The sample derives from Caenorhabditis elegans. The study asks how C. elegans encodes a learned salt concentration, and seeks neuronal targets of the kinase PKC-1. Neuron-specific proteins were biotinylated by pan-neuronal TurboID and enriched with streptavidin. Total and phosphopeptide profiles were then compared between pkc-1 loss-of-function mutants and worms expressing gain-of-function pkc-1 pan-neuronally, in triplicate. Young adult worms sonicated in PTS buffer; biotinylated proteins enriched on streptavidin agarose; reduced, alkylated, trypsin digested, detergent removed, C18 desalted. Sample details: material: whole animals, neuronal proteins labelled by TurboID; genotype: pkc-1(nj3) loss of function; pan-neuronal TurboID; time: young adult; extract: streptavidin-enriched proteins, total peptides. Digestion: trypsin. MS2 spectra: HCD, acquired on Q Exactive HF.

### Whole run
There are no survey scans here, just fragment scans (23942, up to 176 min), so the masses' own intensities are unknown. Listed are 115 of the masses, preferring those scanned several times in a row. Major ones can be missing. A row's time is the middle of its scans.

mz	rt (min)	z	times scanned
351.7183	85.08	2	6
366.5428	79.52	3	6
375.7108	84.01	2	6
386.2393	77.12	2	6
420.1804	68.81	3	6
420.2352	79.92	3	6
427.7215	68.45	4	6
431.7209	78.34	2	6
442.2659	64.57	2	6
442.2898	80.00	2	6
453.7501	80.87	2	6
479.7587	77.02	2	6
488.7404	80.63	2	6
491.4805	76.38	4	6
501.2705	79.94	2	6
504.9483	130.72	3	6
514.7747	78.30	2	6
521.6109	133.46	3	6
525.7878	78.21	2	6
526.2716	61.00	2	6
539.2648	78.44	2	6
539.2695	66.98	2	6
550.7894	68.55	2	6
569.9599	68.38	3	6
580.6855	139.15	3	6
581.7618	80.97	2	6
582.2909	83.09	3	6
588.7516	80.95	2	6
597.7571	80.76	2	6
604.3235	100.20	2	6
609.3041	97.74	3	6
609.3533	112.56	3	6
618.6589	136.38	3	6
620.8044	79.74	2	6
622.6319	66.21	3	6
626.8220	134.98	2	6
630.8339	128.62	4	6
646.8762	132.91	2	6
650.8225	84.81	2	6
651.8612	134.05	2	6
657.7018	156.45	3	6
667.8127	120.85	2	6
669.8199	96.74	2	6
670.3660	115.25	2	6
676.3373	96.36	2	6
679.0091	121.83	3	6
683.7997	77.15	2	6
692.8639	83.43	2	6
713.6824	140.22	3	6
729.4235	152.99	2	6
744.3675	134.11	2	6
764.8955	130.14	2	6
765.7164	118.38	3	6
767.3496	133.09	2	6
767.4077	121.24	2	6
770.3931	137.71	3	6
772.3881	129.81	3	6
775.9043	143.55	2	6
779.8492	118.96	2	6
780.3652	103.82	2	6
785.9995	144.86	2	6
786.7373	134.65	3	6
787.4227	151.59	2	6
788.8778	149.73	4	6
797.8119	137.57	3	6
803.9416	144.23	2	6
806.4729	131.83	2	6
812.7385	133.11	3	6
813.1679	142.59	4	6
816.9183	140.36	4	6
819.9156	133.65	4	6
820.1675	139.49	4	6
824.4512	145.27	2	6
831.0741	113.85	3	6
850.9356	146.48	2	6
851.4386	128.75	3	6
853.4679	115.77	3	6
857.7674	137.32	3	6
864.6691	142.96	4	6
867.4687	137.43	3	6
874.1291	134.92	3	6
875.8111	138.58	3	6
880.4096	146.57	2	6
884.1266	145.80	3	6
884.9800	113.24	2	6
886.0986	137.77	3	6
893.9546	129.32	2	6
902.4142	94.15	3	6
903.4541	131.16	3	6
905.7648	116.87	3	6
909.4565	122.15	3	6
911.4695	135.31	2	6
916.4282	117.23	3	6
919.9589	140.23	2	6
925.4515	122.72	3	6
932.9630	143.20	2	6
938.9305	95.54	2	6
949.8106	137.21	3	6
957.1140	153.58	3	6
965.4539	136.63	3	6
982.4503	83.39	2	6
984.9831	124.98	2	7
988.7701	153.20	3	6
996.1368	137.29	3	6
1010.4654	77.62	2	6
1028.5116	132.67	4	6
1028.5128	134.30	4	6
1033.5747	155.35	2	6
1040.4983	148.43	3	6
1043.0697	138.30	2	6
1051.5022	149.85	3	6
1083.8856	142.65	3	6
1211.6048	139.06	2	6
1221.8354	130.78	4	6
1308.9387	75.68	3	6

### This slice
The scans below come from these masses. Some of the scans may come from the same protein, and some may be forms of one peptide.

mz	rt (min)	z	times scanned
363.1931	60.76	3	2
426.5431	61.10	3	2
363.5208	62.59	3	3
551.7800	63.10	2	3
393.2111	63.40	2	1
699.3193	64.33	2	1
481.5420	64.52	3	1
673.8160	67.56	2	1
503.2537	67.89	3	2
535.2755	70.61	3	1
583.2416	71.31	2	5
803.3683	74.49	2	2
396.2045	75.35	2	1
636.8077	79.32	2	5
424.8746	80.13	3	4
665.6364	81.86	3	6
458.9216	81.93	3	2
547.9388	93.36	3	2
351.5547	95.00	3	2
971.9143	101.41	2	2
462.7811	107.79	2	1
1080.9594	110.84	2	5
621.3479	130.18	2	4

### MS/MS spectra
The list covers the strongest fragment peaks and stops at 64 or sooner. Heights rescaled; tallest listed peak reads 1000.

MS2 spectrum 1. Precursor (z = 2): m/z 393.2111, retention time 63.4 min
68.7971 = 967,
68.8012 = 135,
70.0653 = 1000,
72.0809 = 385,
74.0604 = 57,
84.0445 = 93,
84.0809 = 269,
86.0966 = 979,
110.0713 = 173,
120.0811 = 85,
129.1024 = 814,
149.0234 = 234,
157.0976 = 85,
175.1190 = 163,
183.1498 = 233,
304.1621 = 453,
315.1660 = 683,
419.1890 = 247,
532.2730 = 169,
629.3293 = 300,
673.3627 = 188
Proposed peptide: GVPLDER
Match confidence: very high
Not ruled out: none in contention
Protein: Propionyl-CoA carboxylase alpha chain, mitochondrial (pcca-1, Q19842)
Marked peaks: 175.1190 (y1), 304.1621 (y2), 419.1890 (y3), 532.2730 (y4), 629.3293 (y5), 315.1660 (y5^2), 157.0976 (b2), 129.1024 (a2), 70.0653 (imm. P), 72.0809 (imm. V), 84.0445 (imm. E-H2O), 86.0966 (imm. L/I)

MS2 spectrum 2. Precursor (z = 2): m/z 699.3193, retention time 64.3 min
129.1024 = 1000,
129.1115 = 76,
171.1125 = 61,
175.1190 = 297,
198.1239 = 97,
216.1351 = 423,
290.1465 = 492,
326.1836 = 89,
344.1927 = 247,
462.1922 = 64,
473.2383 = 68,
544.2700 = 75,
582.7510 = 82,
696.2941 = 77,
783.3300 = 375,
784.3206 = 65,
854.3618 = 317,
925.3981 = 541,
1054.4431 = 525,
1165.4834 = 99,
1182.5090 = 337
Proposed peptide: SKQEAASSFGDDR
Match confidence: very high
Not ruled out: none in contention
Protein: Propionyl-CoA carboxylase alpha chain, mitochondrial (pcca-1, Q19842)
Marked peaks: 175.1190 (y1), 290.1465 (y2), 462.1922 (y4), 696.2941 (y6), 783.3300 (y7), 854.3618 (y8), 925.3981 (y9), 1054.4431 (y10), 1182.5090 (y11), 216.1351 (b2), 344.1927 (b3), 473.2383 (b4), 544.2700 (b5), 1165.4834 (y11-NH3), 582.7510 (y11-H2O^2), 198.1239 (b2-H2O), 326.1836 (b3-H2O)

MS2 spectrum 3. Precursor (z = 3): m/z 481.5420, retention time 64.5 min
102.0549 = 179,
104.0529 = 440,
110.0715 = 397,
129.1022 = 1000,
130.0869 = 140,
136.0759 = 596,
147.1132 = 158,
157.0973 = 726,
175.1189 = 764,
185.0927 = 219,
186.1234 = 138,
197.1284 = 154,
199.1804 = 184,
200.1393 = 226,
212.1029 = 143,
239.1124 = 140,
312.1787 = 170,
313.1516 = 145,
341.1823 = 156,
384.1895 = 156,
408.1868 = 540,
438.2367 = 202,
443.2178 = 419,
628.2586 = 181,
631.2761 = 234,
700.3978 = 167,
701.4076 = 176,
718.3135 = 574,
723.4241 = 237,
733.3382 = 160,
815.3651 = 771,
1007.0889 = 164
Proposed peptide: SPNEEAPSGMMHR
Match confidence: very high
Not ruled out: none in contention
Protein: Probable rho GDP-dissociation inhibitor (rhi-1, Q20496)
Marked peaks: 175.1189 (y1), 312.1787 (y2), 443.2178 (y3), 631.2761 (y5), 718.3135 (y6), 815.3651 (y7), 408.1868 (y7^2), 185.0927 (b2), 628.2586 (b6), 157.0973 (a2), 212.1029 (int. PN), 313.1516 (int. APSG), 102.0549 (imm. E), 104.0529 (imm. M), 110.0715 (imm. H)

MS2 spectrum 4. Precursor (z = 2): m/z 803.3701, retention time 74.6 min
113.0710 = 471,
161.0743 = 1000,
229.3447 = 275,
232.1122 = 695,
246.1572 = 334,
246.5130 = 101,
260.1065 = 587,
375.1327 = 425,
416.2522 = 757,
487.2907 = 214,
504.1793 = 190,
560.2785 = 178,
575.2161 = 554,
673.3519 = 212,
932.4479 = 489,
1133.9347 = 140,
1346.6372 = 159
Proposed peptide: [+57.0215]-MADEAVC[+57.0215]VGEAPTAK
Match confidence: very low
Not ruled out: none in contention
Protein: Propionyl-CoA carboxylase alpha chain, mitochondrial (pcca-1, Q19842), if the peptide is right
Marked peaks: 416.2522 (y4), 487.2907 (y5), 673.3519 (y7), 932.4479 (y9), 1346.6372 (y13), 260.1065 (b2), 375.1327 (b3), 504.1793 (b4), 575.2161 (b5), 161.0743 (a1), 232.1122 (a2)

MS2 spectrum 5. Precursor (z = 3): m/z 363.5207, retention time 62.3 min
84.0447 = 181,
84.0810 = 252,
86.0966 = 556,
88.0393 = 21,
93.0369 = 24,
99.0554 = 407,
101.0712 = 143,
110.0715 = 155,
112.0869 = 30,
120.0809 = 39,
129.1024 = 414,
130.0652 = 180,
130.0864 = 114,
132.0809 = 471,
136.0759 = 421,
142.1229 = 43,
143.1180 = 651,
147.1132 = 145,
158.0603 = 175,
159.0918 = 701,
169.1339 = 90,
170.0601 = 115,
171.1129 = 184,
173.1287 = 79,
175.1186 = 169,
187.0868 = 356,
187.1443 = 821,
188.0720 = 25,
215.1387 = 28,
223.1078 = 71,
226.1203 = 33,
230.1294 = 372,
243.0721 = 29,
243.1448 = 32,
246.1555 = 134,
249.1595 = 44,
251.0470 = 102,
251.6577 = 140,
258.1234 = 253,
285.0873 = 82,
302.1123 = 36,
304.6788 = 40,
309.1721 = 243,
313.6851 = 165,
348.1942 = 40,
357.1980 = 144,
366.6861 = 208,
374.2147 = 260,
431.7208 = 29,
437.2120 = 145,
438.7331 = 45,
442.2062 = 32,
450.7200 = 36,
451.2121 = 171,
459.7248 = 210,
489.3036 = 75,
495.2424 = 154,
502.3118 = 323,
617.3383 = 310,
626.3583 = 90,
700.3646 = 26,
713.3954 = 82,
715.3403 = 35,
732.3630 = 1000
Proposed peptide: VAWN[+0.9840]DKQAR
Match confidence: very high
Not ruled out: none in contention
Protein: Propionyl-CoA carboxylase alpha chain, mitochondrial (pcca-1, Q19842)
Marked peaks: 175.1186 (y1), 246.1555 (y2), 374.2147 (y3), 502.3118 (y4), 251.6577 (y4^2), 617.3383 (y5), 309.1721 (y5^2), 732.3630 (y6), 366.6861 (y6^2), 459.7248 (y7^2), 495.2424 (y8^2), 171.1129 (b2), 715.3403 (b6), 243.1448 (y4-NH3^2), 450.7200 (y7-H2O^2), 451.2121 (y7-NH3^2), 143.1180 (a2), 230.1294 (int. AW-CO), 258.1234 (int. AW), 302.1123 (int. WN[+0.9840]), 84.0447 (imm. Q-NH3), 84.0810 (imm. K-NH3), 88.0393 (imm. D), 101.0712 (imm. Q), 112.0869 (imm. R-NH3), 159.0918 (imm. W)

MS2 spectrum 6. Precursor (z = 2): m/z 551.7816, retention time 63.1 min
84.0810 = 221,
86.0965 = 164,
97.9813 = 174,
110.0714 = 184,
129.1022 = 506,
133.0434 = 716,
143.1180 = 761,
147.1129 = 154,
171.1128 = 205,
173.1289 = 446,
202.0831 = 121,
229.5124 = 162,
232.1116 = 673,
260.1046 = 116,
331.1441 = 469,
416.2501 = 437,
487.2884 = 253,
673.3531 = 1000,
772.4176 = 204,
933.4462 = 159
Proposed peptide: AVC[+57.0215]VGEAPTAK
Match confidence: very high
Not ruled out: none in contention
Protein: Propionyl-CoA carboxylase alpha chain, mitochondrial (pcca-1, Q19842)
Marked peaks: 147.1129 (y1), 416.2501 (y4), 487.2884 (y5), 673.3531 (y7), 772.4176 (y8), 171.1128 (b2), 331.1441 (b3), 129.1022 (y1-H2O), 143.1180 (a2), 232.1116 (int. VC[+57.0215]-CO), 260.1046 (int. VC[+57.0215]), 84.0810 (imm. K-NH3), 133.0434 (imm. C(cam))

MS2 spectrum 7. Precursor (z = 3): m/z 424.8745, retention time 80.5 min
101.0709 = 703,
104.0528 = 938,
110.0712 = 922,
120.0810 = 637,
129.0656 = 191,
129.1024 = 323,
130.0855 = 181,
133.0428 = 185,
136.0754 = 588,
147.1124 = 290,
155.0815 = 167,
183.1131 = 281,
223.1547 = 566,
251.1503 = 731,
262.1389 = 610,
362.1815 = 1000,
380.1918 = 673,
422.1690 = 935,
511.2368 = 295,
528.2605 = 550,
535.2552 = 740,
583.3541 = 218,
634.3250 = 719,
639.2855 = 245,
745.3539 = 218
Proposed peptide: HIEMQVLC[+57.0215]DK
Match confidence: very high
Not ruled out: none in contention
Protein: Propionyl-CoA carboxylase alpha chain, mitochondrial (pcca-1, Q19842)
Marked peaks: 147.1124 (y1), 262.1389 (y2), 422.1690 (y3), 535.2552 (y4), 634.3250 (y5), 251.1503 (b2), 380.1918 (b3), 511.2368 (b4), 639.2855 (b5), 129.1024 (y1-H2O), 130.0855 (y1-NH3), 745.3539 (y6-NH3), 362.1815 (b3-H2O), 223.1547 (a2), 101.0709 (imm. Q), 104.0528 (imm. M), 110.0712 (imm. H), 133.0428 (imm. C(cam))

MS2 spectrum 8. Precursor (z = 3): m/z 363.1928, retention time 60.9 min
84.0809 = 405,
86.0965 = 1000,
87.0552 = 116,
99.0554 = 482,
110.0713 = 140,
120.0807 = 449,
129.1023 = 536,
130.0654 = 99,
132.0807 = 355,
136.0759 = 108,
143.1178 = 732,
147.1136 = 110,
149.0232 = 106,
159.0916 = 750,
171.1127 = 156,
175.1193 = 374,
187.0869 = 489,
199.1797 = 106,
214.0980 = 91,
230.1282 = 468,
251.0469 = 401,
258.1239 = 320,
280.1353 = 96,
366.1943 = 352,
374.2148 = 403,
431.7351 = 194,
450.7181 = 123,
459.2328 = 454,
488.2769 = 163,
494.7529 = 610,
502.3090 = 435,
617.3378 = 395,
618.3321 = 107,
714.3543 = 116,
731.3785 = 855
Against scan 5, this peptide measures about 0.98 Da lighter. Recurring here: scan 5's b2, y1, y3, y4 and y5. Moved by the same mass, divided by the ion's charge: that scan's b6 to 714.3543, y6 to 731.3785, y6^2 to 366.1943, y7^2 to 459.2328, y8^2 to 494.7529.
Proposed peptide: VAWNDKQAR
Match confidence: very high
Not ruled out: none in contention
Protein: Propionyl-CoA carboxylase alpha chain, mitochondrial (pcca-1, Q19842)
Marked peaks: 175.1193 (y1), 374.2148 (y3), 502.3090 (y4), 617.3378 (y5), 731.3785 (y6), 366.1943 (y6^2), 459.2328 (y7^2), 494.7529 (y8^2), 171.1127 (b2), 714.3543 (b6), 450.7181 (y7-NH3^2), 143.1178 (a2), 230.1282 (int. AW-CO), 258.1239 (int. AW), 84.0809 (imm. K-NH3), 87.0552 (imm. N), 159.0916 (imm. W)

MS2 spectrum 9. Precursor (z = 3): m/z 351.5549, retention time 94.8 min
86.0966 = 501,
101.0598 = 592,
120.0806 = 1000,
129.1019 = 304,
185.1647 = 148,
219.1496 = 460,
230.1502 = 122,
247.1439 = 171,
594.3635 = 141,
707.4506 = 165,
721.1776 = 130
Proposed peptide: VFVIAFTKK
Match confidence: high
Not ruled out: none in contention
Protein: Small ribosomal subunit protein eS1 (rps-3A, P48154)
Marked peaks: 594.3635 (y5), 707.4506 (y6), 247.1439 (b2), 129.1019 (y1-H2O), 219.1496 (a2), 230.1502 (int. TK), 86.0966 (imm. L/I), 120.0806 (imm. F)

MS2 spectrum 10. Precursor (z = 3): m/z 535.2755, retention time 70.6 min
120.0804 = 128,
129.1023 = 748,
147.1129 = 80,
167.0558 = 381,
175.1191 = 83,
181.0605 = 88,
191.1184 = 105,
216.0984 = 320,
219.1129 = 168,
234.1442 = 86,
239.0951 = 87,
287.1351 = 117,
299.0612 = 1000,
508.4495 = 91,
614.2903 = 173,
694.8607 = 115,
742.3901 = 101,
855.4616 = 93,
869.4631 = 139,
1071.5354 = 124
Proposed peptide: SQAFVSELKGHDASK
Match confidence: very high
Not ruled out: none in contention
Protein: Malate dehydrogenase, mitochondrial (mdh-2, O02640)
Marked peaks: 147.1129 (y1), 234.1442 (y2), 614.2903 (y6), 742.3901 (y7), 855.4616 (y8), 1071.5354 (y10), 694.8607 (y13^2), 216.0984 (b2), 287.1351 (b3), 129.1023 (y1-H2O), 120.0804 (imm. F)

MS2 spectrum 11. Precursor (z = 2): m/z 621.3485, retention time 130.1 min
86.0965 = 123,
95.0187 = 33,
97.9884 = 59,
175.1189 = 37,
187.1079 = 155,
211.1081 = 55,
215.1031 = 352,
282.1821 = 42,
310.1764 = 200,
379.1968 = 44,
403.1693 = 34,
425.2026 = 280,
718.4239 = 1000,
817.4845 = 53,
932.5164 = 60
Proposed peptide: [-17.0265]-QVVDVPSFIVR
Match confidence: very high
Not ruled out: none in contention
Protein: Small ribosomal subunit protein uS4 (rps-9, Q20228)
Marked peaks: 175.1189 (y1), 718.4239 (y6), 817.4845 (y7), 932.5164 (y8), 211.1081 (b2), 310.1764 (b3), 425.2026 (b4), 282.1821 (a3), 187.1079 (int. VD-CO), 215.1031 (int. VD), 86.0965 (imm. L/I)

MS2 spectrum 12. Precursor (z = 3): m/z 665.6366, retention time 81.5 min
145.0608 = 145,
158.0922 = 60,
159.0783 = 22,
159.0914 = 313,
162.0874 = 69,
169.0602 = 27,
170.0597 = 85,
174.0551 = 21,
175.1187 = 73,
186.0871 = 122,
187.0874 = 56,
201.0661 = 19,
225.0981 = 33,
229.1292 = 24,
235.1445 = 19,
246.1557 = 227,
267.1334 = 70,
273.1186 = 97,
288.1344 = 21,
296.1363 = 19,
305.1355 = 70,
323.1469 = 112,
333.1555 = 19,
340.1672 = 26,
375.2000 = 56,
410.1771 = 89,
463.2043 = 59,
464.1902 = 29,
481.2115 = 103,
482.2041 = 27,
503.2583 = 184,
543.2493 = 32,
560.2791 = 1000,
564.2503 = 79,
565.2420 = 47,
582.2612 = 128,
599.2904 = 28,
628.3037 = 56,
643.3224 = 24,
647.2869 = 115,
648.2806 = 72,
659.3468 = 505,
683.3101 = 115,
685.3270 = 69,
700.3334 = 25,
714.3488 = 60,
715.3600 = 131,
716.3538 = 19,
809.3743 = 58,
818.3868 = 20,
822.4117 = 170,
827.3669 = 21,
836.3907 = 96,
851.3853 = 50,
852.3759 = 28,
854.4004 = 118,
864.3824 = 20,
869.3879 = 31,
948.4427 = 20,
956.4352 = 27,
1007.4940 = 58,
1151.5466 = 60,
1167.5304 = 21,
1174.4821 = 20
Proposed peptide: unassigned

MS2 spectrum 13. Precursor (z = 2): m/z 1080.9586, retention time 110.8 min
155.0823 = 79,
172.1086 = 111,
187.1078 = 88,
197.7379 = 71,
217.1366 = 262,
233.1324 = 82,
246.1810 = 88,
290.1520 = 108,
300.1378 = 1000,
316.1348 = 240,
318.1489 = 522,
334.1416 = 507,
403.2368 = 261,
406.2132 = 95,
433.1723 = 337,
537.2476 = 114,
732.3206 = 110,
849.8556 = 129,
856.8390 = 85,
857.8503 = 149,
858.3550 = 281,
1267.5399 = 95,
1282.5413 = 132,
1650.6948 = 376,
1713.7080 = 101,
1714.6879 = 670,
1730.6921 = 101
Proposed peptide: VSM[+15.9949]IPGYDGEIADEDM[+15.9949]C[+57.0215]VK
Match confidence: high
Not ruled out: none in contention
Protein: Propionyl-CoA carboxylase alpha chain, mitochondrial (pcca-1, Q19842)
Marked peaks: 246.1810 (y2), 406.2132 (y3), 1282.5413 (y11), 1714.6879 (y15), 857.8503 (y15^2), 187.1078 (b2), 334.1416 (b3), 1650.6948 (y15-CH4SO), 316.1348 (b3-H2O), 433.1723 (int. PGYD), 858.3550 (y15^2+i)

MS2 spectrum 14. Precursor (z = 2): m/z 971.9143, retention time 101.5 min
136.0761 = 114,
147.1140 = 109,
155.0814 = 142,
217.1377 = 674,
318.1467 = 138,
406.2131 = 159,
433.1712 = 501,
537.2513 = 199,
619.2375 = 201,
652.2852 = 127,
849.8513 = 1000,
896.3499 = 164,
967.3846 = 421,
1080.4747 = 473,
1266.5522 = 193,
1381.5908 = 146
Proposed peptide: MIPGYDGEIADEDMC[+57.0215]VK
Match confidence: very high
Not ruled out: none in contention
Protein: Propionyl-CoA carboxylase alpha chain, mitochondrial (pcca-1, Q19842)
Marked peaks: 147.1140 (y1), 406.2131 (y3), 537.2513 (y4), 652.2852 (y5), 896.3499 (y7), 967.3846 (y8), 1080.4747 (y9), 1266.5522 (y11), 849.8513 (y15^2), 217.1377 (a2), 155.0814 (int. PG), 318.1467 (int. PGY), 433.1712 (int. PGYD), 619.2375 (int. PGYDGE), 136.0761 (imm. Y)

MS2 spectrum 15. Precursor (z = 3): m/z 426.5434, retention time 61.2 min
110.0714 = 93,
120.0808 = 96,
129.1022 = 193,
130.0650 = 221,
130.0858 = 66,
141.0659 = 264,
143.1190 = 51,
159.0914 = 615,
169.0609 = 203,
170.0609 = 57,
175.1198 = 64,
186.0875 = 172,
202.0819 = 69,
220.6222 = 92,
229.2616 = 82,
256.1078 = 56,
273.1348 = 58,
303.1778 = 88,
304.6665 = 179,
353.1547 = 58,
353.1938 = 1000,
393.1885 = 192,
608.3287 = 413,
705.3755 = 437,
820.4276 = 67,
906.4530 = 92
Proposed peptide: ANWSNPPAHGAR
Match confidence: very high
Not ruled out: none in contention
Protein: Aspartate aminotransferase, cytoplasmic (got-1.2, Q22067)
Marked peaks: 175.1198 (y1), 303.1778 (y3), 220.6222 (y4^2), 608.3287 (y6), 304.6665 (y6^2), 705.3755 (y7), 353.1938 (y7^2), 906.4530 (y9), 186.0875 (b2), 169.0609 (b2-NH3), 202.0819 (int. SN), 110.0714 (imm. H), 159.0914 (imm. W)

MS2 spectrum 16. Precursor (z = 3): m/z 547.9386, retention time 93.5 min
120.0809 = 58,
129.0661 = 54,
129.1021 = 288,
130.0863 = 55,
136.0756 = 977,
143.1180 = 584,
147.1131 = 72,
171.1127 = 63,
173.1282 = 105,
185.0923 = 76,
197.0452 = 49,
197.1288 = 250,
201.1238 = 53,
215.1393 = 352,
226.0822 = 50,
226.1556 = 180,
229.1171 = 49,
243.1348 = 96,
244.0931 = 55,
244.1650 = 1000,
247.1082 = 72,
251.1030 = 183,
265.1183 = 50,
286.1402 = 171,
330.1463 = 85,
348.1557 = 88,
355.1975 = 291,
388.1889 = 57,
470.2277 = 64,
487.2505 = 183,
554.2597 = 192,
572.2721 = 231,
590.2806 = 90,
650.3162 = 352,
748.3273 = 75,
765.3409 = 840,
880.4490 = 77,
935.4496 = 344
Proposed peptide: EIYTTVGIDYNEPK
Match confidence: very high
Not ruled out: none in contention
Protein: Propionyl-CoA carboxylase alpha chain, mitochondrial (pcca-1, Q19842)
Marked peaks: 147.1131 (y1), 244.1650 (y2), 487.2505 (y4), 650.3162 (y5), 765.3409 (y6), 935.4496 (y8), 243.1348 (b2), 129.1021 (y1-H2O), 130.0863 (y1-NH3), 226.1556 (y2-H2O), 355.1975 (y3-H2O), 470.2277 (y4-NH3), 388.1889 (b3-H2O), 590.2806 (b5-H2O), 215.1393 (a2), 143.1180 (int. GI-CO), 171.1127 (int. GI), 173.1282 (int. TV-CO), 201.1238 (int. TV), 226.0822 (int. NE-H2O), 229.1171 (int. ID), 244.0931 (int. NE), 247.1082 (int. YT-H2O), 265.1183 (int. YT), 286.1402 (int. GID), 136.0756 (imm. Y)

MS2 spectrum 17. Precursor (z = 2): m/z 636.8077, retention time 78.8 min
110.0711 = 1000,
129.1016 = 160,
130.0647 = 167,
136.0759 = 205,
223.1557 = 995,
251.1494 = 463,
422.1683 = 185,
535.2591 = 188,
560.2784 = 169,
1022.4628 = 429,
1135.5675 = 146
Same neutral mass as scan 7, at another charge, but 2 min earlier. Recurring here: that scan's b2, y3 and y4.
Proposed peptide: HIEMQVLC[+57.0215]DK
Match confidence: high
Not ruled out: none in contention
Protein: Propionyl-CoA carboxylase alpha chain, mitochondrial (pcca-1, Q19842)
Marked peaks: 422.1683 (y3), 535.2591 (y4), 1022.4628 (y8), 1135.5675 (y9), 251.1494 (b2), 129.1016 (y1-H2O), 223.1557 (a2), 110.0711 (imm. H)

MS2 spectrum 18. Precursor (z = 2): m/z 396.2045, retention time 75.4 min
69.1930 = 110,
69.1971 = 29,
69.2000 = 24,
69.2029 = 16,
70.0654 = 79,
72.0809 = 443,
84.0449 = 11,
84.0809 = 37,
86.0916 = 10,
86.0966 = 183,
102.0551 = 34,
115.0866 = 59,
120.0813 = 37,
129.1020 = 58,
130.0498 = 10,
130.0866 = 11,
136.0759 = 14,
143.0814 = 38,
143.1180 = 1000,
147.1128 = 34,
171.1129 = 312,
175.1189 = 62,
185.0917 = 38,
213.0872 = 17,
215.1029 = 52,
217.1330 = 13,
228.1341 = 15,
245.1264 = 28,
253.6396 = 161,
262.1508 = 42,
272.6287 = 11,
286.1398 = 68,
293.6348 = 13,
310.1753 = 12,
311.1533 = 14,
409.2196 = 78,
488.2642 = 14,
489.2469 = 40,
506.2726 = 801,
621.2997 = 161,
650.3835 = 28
Proposed peptide: AVDPFSR
Match confidence: very high
Not ruled out: none in contention
Protein: Small ribosomal subunit protein eS1 (rps-3A, P48154)
Marked peaks: 175.1189 (y1), 262.1508 (y2), 409.2196 (y3), 506.2726 (y4), 253.6396 (y4^2), 621.2997 (y5), 311.1533 (y5^2), 171.1129 (b2), 286.1398 (b3), 245.1264 (y2-NH3), 488.2642 (y4-H2O), 489.2469 (y4-NH3), 143.1180 (a2), 185.0917 (int. DP-CO), 213.0872 (int. DP), 215.1029 (int. VD), 70.0654 (imm. P), 72.0809 (imm. V), 120.0813 (imm. F)

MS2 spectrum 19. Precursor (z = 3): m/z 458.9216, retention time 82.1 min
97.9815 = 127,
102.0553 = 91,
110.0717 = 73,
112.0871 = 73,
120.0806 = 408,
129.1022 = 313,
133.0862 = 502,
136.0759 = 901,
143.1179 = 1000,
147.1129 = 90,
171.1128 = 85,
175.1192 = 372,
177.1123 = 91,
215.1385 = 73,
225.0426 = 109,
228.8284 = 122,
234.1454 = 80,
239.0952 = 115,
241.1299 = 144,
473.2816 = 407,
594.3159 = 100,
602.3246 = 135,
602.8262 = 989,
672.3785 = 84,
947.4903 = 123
Proposed peptide: GLTRPFTEGQLR
Match confidence: very high
Not ruled out: none in contention
Protein: SAP domain-containing protein (acin-1, P91156)
Marked peaks: 175.1192 (y1), 473.2816 (y4), 602.3246 (y5), 947.4903 (y8), 602.8262 (y10^2), 171.1128 (b2), 672.3785 (b6), 594.3159 (y10-NH3^2), 143.1179 (a2), 215.1385 (int. LT), 102.0553 (imm. E), 112.0871 (imm. R-NH3), 120.0806 (imm. F)

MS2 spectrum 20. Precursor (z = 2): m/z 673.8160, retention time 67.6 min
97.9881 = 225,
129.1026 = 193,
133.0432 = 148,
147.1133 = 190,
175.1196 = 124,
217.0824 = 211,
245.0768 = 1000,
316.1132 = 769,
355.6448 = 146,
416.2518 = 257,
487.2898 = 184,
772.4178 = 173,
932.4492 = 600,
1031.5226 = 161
Relative to scan 6, this peptide measures about 244.07 Da heavier. The peaks in common include that scan's y1, y4, y5 and y8.
Proposed peptide: DEAVC[+57.0215]VGEAPTAK
Match confidence: very high
Not ruled out: none in contention
Protein: Propionyl-CoA carboxylase alpha chain, mitochondrial (pcca-1, Q19842)
Marked peaks: 147.1133 (y1), 416.2518 (y4), 487.2898 (y5), 772.4178 (y8), 932.4492 (y9), 1031.5226 (y10), 245.0768 (b2), 316.1132 (b3), 129.1026 (y1-H2O), 217.0824 (a2), 133.0432 (imm. C(cam))

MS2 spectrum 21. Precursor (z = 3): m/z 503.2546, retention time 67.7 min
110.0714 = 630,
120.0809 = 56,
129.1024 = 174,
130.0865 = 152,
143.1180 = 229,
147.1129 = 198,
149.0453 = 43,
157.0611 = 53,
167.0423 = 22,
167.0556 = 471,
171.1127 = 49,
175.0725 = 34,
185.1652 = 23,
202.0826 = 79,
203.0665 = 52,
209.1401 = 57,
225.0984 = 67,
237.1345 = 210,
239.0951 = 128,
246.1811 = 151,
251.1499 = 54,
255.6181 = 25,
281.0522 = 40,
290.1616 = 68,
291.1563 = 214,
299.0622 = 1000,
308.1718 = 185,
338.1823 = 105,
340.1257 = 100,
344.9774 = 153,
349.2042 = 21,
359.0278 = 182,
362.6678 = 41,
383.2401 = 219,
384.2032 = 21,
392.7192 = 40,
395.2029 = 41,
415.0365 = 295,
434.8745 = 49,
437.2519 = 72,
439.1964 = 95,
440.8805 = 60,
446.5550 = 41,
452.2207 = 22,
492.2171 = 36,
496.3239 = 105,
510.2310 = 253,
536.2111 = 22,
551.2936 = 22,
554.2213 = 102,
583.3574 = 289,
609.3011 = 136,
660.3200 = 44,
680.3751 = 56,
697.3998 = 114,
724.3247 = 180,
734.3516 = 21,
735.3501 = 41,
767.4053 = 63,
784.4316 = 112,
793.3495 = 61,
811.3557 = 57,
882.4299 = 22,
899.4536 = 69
Proposed peptide: AVHSDVDSNSLHVK
Match confidence: very high
Not ruled out: none in contention
Protein: Propionyl-CoA carboxylase alpha chain, mitochondrial (pcca-1, Q19842)
Marked peaks: 147.1129 (y1), 246.1811 (y2), 383.2401 (y3), 496.3239 (y4), 583.3574 (y5), 697.3998 (y6), 349.2042 (y6^2), 784.4316 (y7), 392.7192 (y7^2), 899.4536 (y8), 446.5550 (y12^3), 171.1127 (b2), 308.1718 (b3), 395.2029 (b4), 510.2310 (b5), 255.6181 (b5^2), 609.3011 (b6), 724.3247 (b7), 362.6678 (b7^2), 811.3557 (b8), 129.1024 (y1-H2O), 130.0865 (y1-NH3), 680.3751 (y6-NH3), 767.4053 (y7-NH3), 384.2032 (y7-NH3^2), 882.4299 (y8-NH3), 660.3200 (y12-H2O^2), 290.1616 (b3-H2O), 492.2171 (b5-H2O), 793.3495 (b8-H2O), 143.1180 (a2), 175.0725 (int. SD-CO), 202.0826 (int. SN), 203.0665 (int. SD), 209.1401 (int. VH-CO), 225.0984 (int. HS), 237.1345 (int. VH), 251.1499 (int. LH), 338.1823 (int. SLH), 340.1257 (int. HSD), 437.2519 (int. SLHV), 439.1964 (int. VHSD), 110.0714 (imm. H)

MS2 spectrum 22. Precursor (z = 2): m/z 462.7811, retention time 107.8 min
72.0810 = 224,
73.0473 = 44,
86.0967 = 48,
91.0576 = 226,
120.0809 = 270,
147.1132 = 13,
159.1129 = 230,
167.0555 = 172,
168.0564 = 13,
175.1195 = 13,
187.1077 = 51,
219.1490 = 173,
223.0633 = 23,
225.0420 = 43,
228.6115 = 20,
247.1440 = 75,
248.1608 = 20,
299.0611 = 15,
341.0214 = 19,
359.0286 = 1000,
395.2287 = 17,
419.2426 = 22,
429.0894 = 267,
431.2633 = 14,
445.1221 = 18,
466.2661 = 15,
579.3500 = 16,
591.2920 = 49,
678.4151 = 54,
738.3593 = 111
Against scan 9, the neutral mass is about 128.10 Da lighter. Recurring here: scan 9's b2. Moved by the same mass: scan 9's y5 to 466.2661 (y4 here), y6 to 579.3500 (y5 here).
Proposed peptide: VFVIAFTK
Match confidence: very high
Not ruled out: none in contention
Protein: Small ribosomal subunit protein eS1 (rps-3A, P48154)
Marked peaks: 147.1132 (y1), 248.1608 (y2), 395.2287 (y3), 466.2661 (y4), 579.3500 (y5), 678.4151 (y6), 247.1440 (b2), 219.1490 (a2), 431.2633 (int. FVIA), 72.0810 (imm. V), 86.0967 (imm. L/I), 120.0809 (imm. F)

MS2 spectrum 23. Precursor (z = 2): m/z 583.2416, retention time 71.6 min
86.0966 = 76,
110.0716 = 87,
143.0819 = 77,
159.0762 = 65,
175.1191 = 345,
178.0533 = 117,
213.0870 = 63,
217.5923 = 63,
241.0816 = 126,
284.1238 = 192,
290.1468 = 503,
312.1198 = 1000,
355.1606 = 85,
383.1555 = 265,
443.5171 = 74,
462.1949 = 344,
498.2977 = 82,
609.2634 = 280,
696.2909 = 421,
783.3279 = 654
Compared with scan 2, the neutral mass is about 232.16 Da lighter. The peaks in common include that scan's y1, y2, y4, y6 and y7. Moved by the same mass: that scan's b4 to 241.0816 (b2 here), b5 to 312.1198 (b3 here).
Proposed peptide: [-17.0265]-QEAASSFGDDR
Match confidence: very high
Not ruled out: none in contention
Protein: Propionyl-CoA carboxylase alpha chain, mitochondrial (pcca-1, Q19842)
Marked peaks: 175.1191 (y1), 290.1468 (y2), 462.1949 (y4), 609.2634 (y5), 696.2909 (y6), 783.3279 (y7), 241.0816 (b2), 312.1198 (b3), 383.1555 (b4), 213.0870 (a2), 284.1238 (a3), 355.1606 (a4), 143.0819 (int. AA), 159.0762 (int. AS)

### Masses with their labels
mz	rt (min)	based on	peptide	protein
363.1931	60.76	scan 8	VAWNDKQAR	pcca-1
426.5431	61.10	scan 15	ANWSNPPAHGAR	got-1.2
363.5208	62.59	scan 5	VAWN[+0.9840]DKQAR	pcca-1
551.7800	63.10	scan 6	AVC[+57.0215]VGEAPTAK	pcca-1
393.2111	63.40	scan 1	GVPLDER	pcca-1
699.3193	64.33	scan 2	SKQEAASSFGDDR	pcca-1
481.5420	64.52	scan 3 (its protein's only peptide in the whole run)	SPNEEAPSGMMHR	rhi-1 (rests on one peptide)
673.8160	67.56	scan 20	DEAVC[+57.0215]VGEAPTAK	pcca-1
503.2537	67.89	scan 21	AVHSDVDSNSLHVK	pcca-1
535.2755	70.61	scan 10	SQAFVSELKGHDASK	mdh-2
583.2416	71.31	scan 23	[-17.0265]-QEAASSFGDDR	pcca-1
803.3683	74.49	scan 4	[+57.0215]-MADEAVC[+57.0215]VGEAPTAK (only a guess)	pcca-1, if the peptide is right
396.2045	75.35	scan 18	AVDPFSR	rps-3A
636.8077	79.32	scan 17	HIEMQVLC[+57.0215]DK	pcca-1
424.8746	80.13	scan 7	HIEMQVLC[+57.0215]DK	pcca-1
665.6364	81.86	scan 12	unknown	-
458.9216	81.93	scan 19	GLTRPFTEGQLR	acin-1
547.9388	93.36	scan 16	EIYTTVGIDYNEPK	pcca-1
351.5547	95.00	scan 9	VFVIAFTKK	rps-3A
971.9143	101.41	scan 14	MIPGYDGEIADEDMC[+57.0215]VK	pcca-1
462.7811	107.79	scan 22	VFVIAFTK	rps-3A
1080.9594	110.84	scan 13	VSM[+15.9949]IPGYDGEIADEDM[+15.9949]C[+57.0215]VK	pcca-1
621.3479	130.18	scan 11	[-17.0265]-QVVDVPSFIVR	rps-9

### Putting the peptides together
- Scans 1, 2, 5, 6, 7, 8, 13, 14, 16, 17, 20, 21 and 23: 11 peptides of Propionyl-CoA carboxylase alpha chain, mitochondrial (pcca-1, Q19842). These scans cover residues 25-31, 35-48, 77-90, 93-105, 175-193, 217-225, 231-243 and 255-264 of its 724 residues. Scan 4 may belong here too.
- Scans 9, 18 and 22: 3 peptides of Small ribosomal subunit protein eS1 (rps-3A, P48154). These scans cover residues 19-25 and 135-143 of its 257 residues.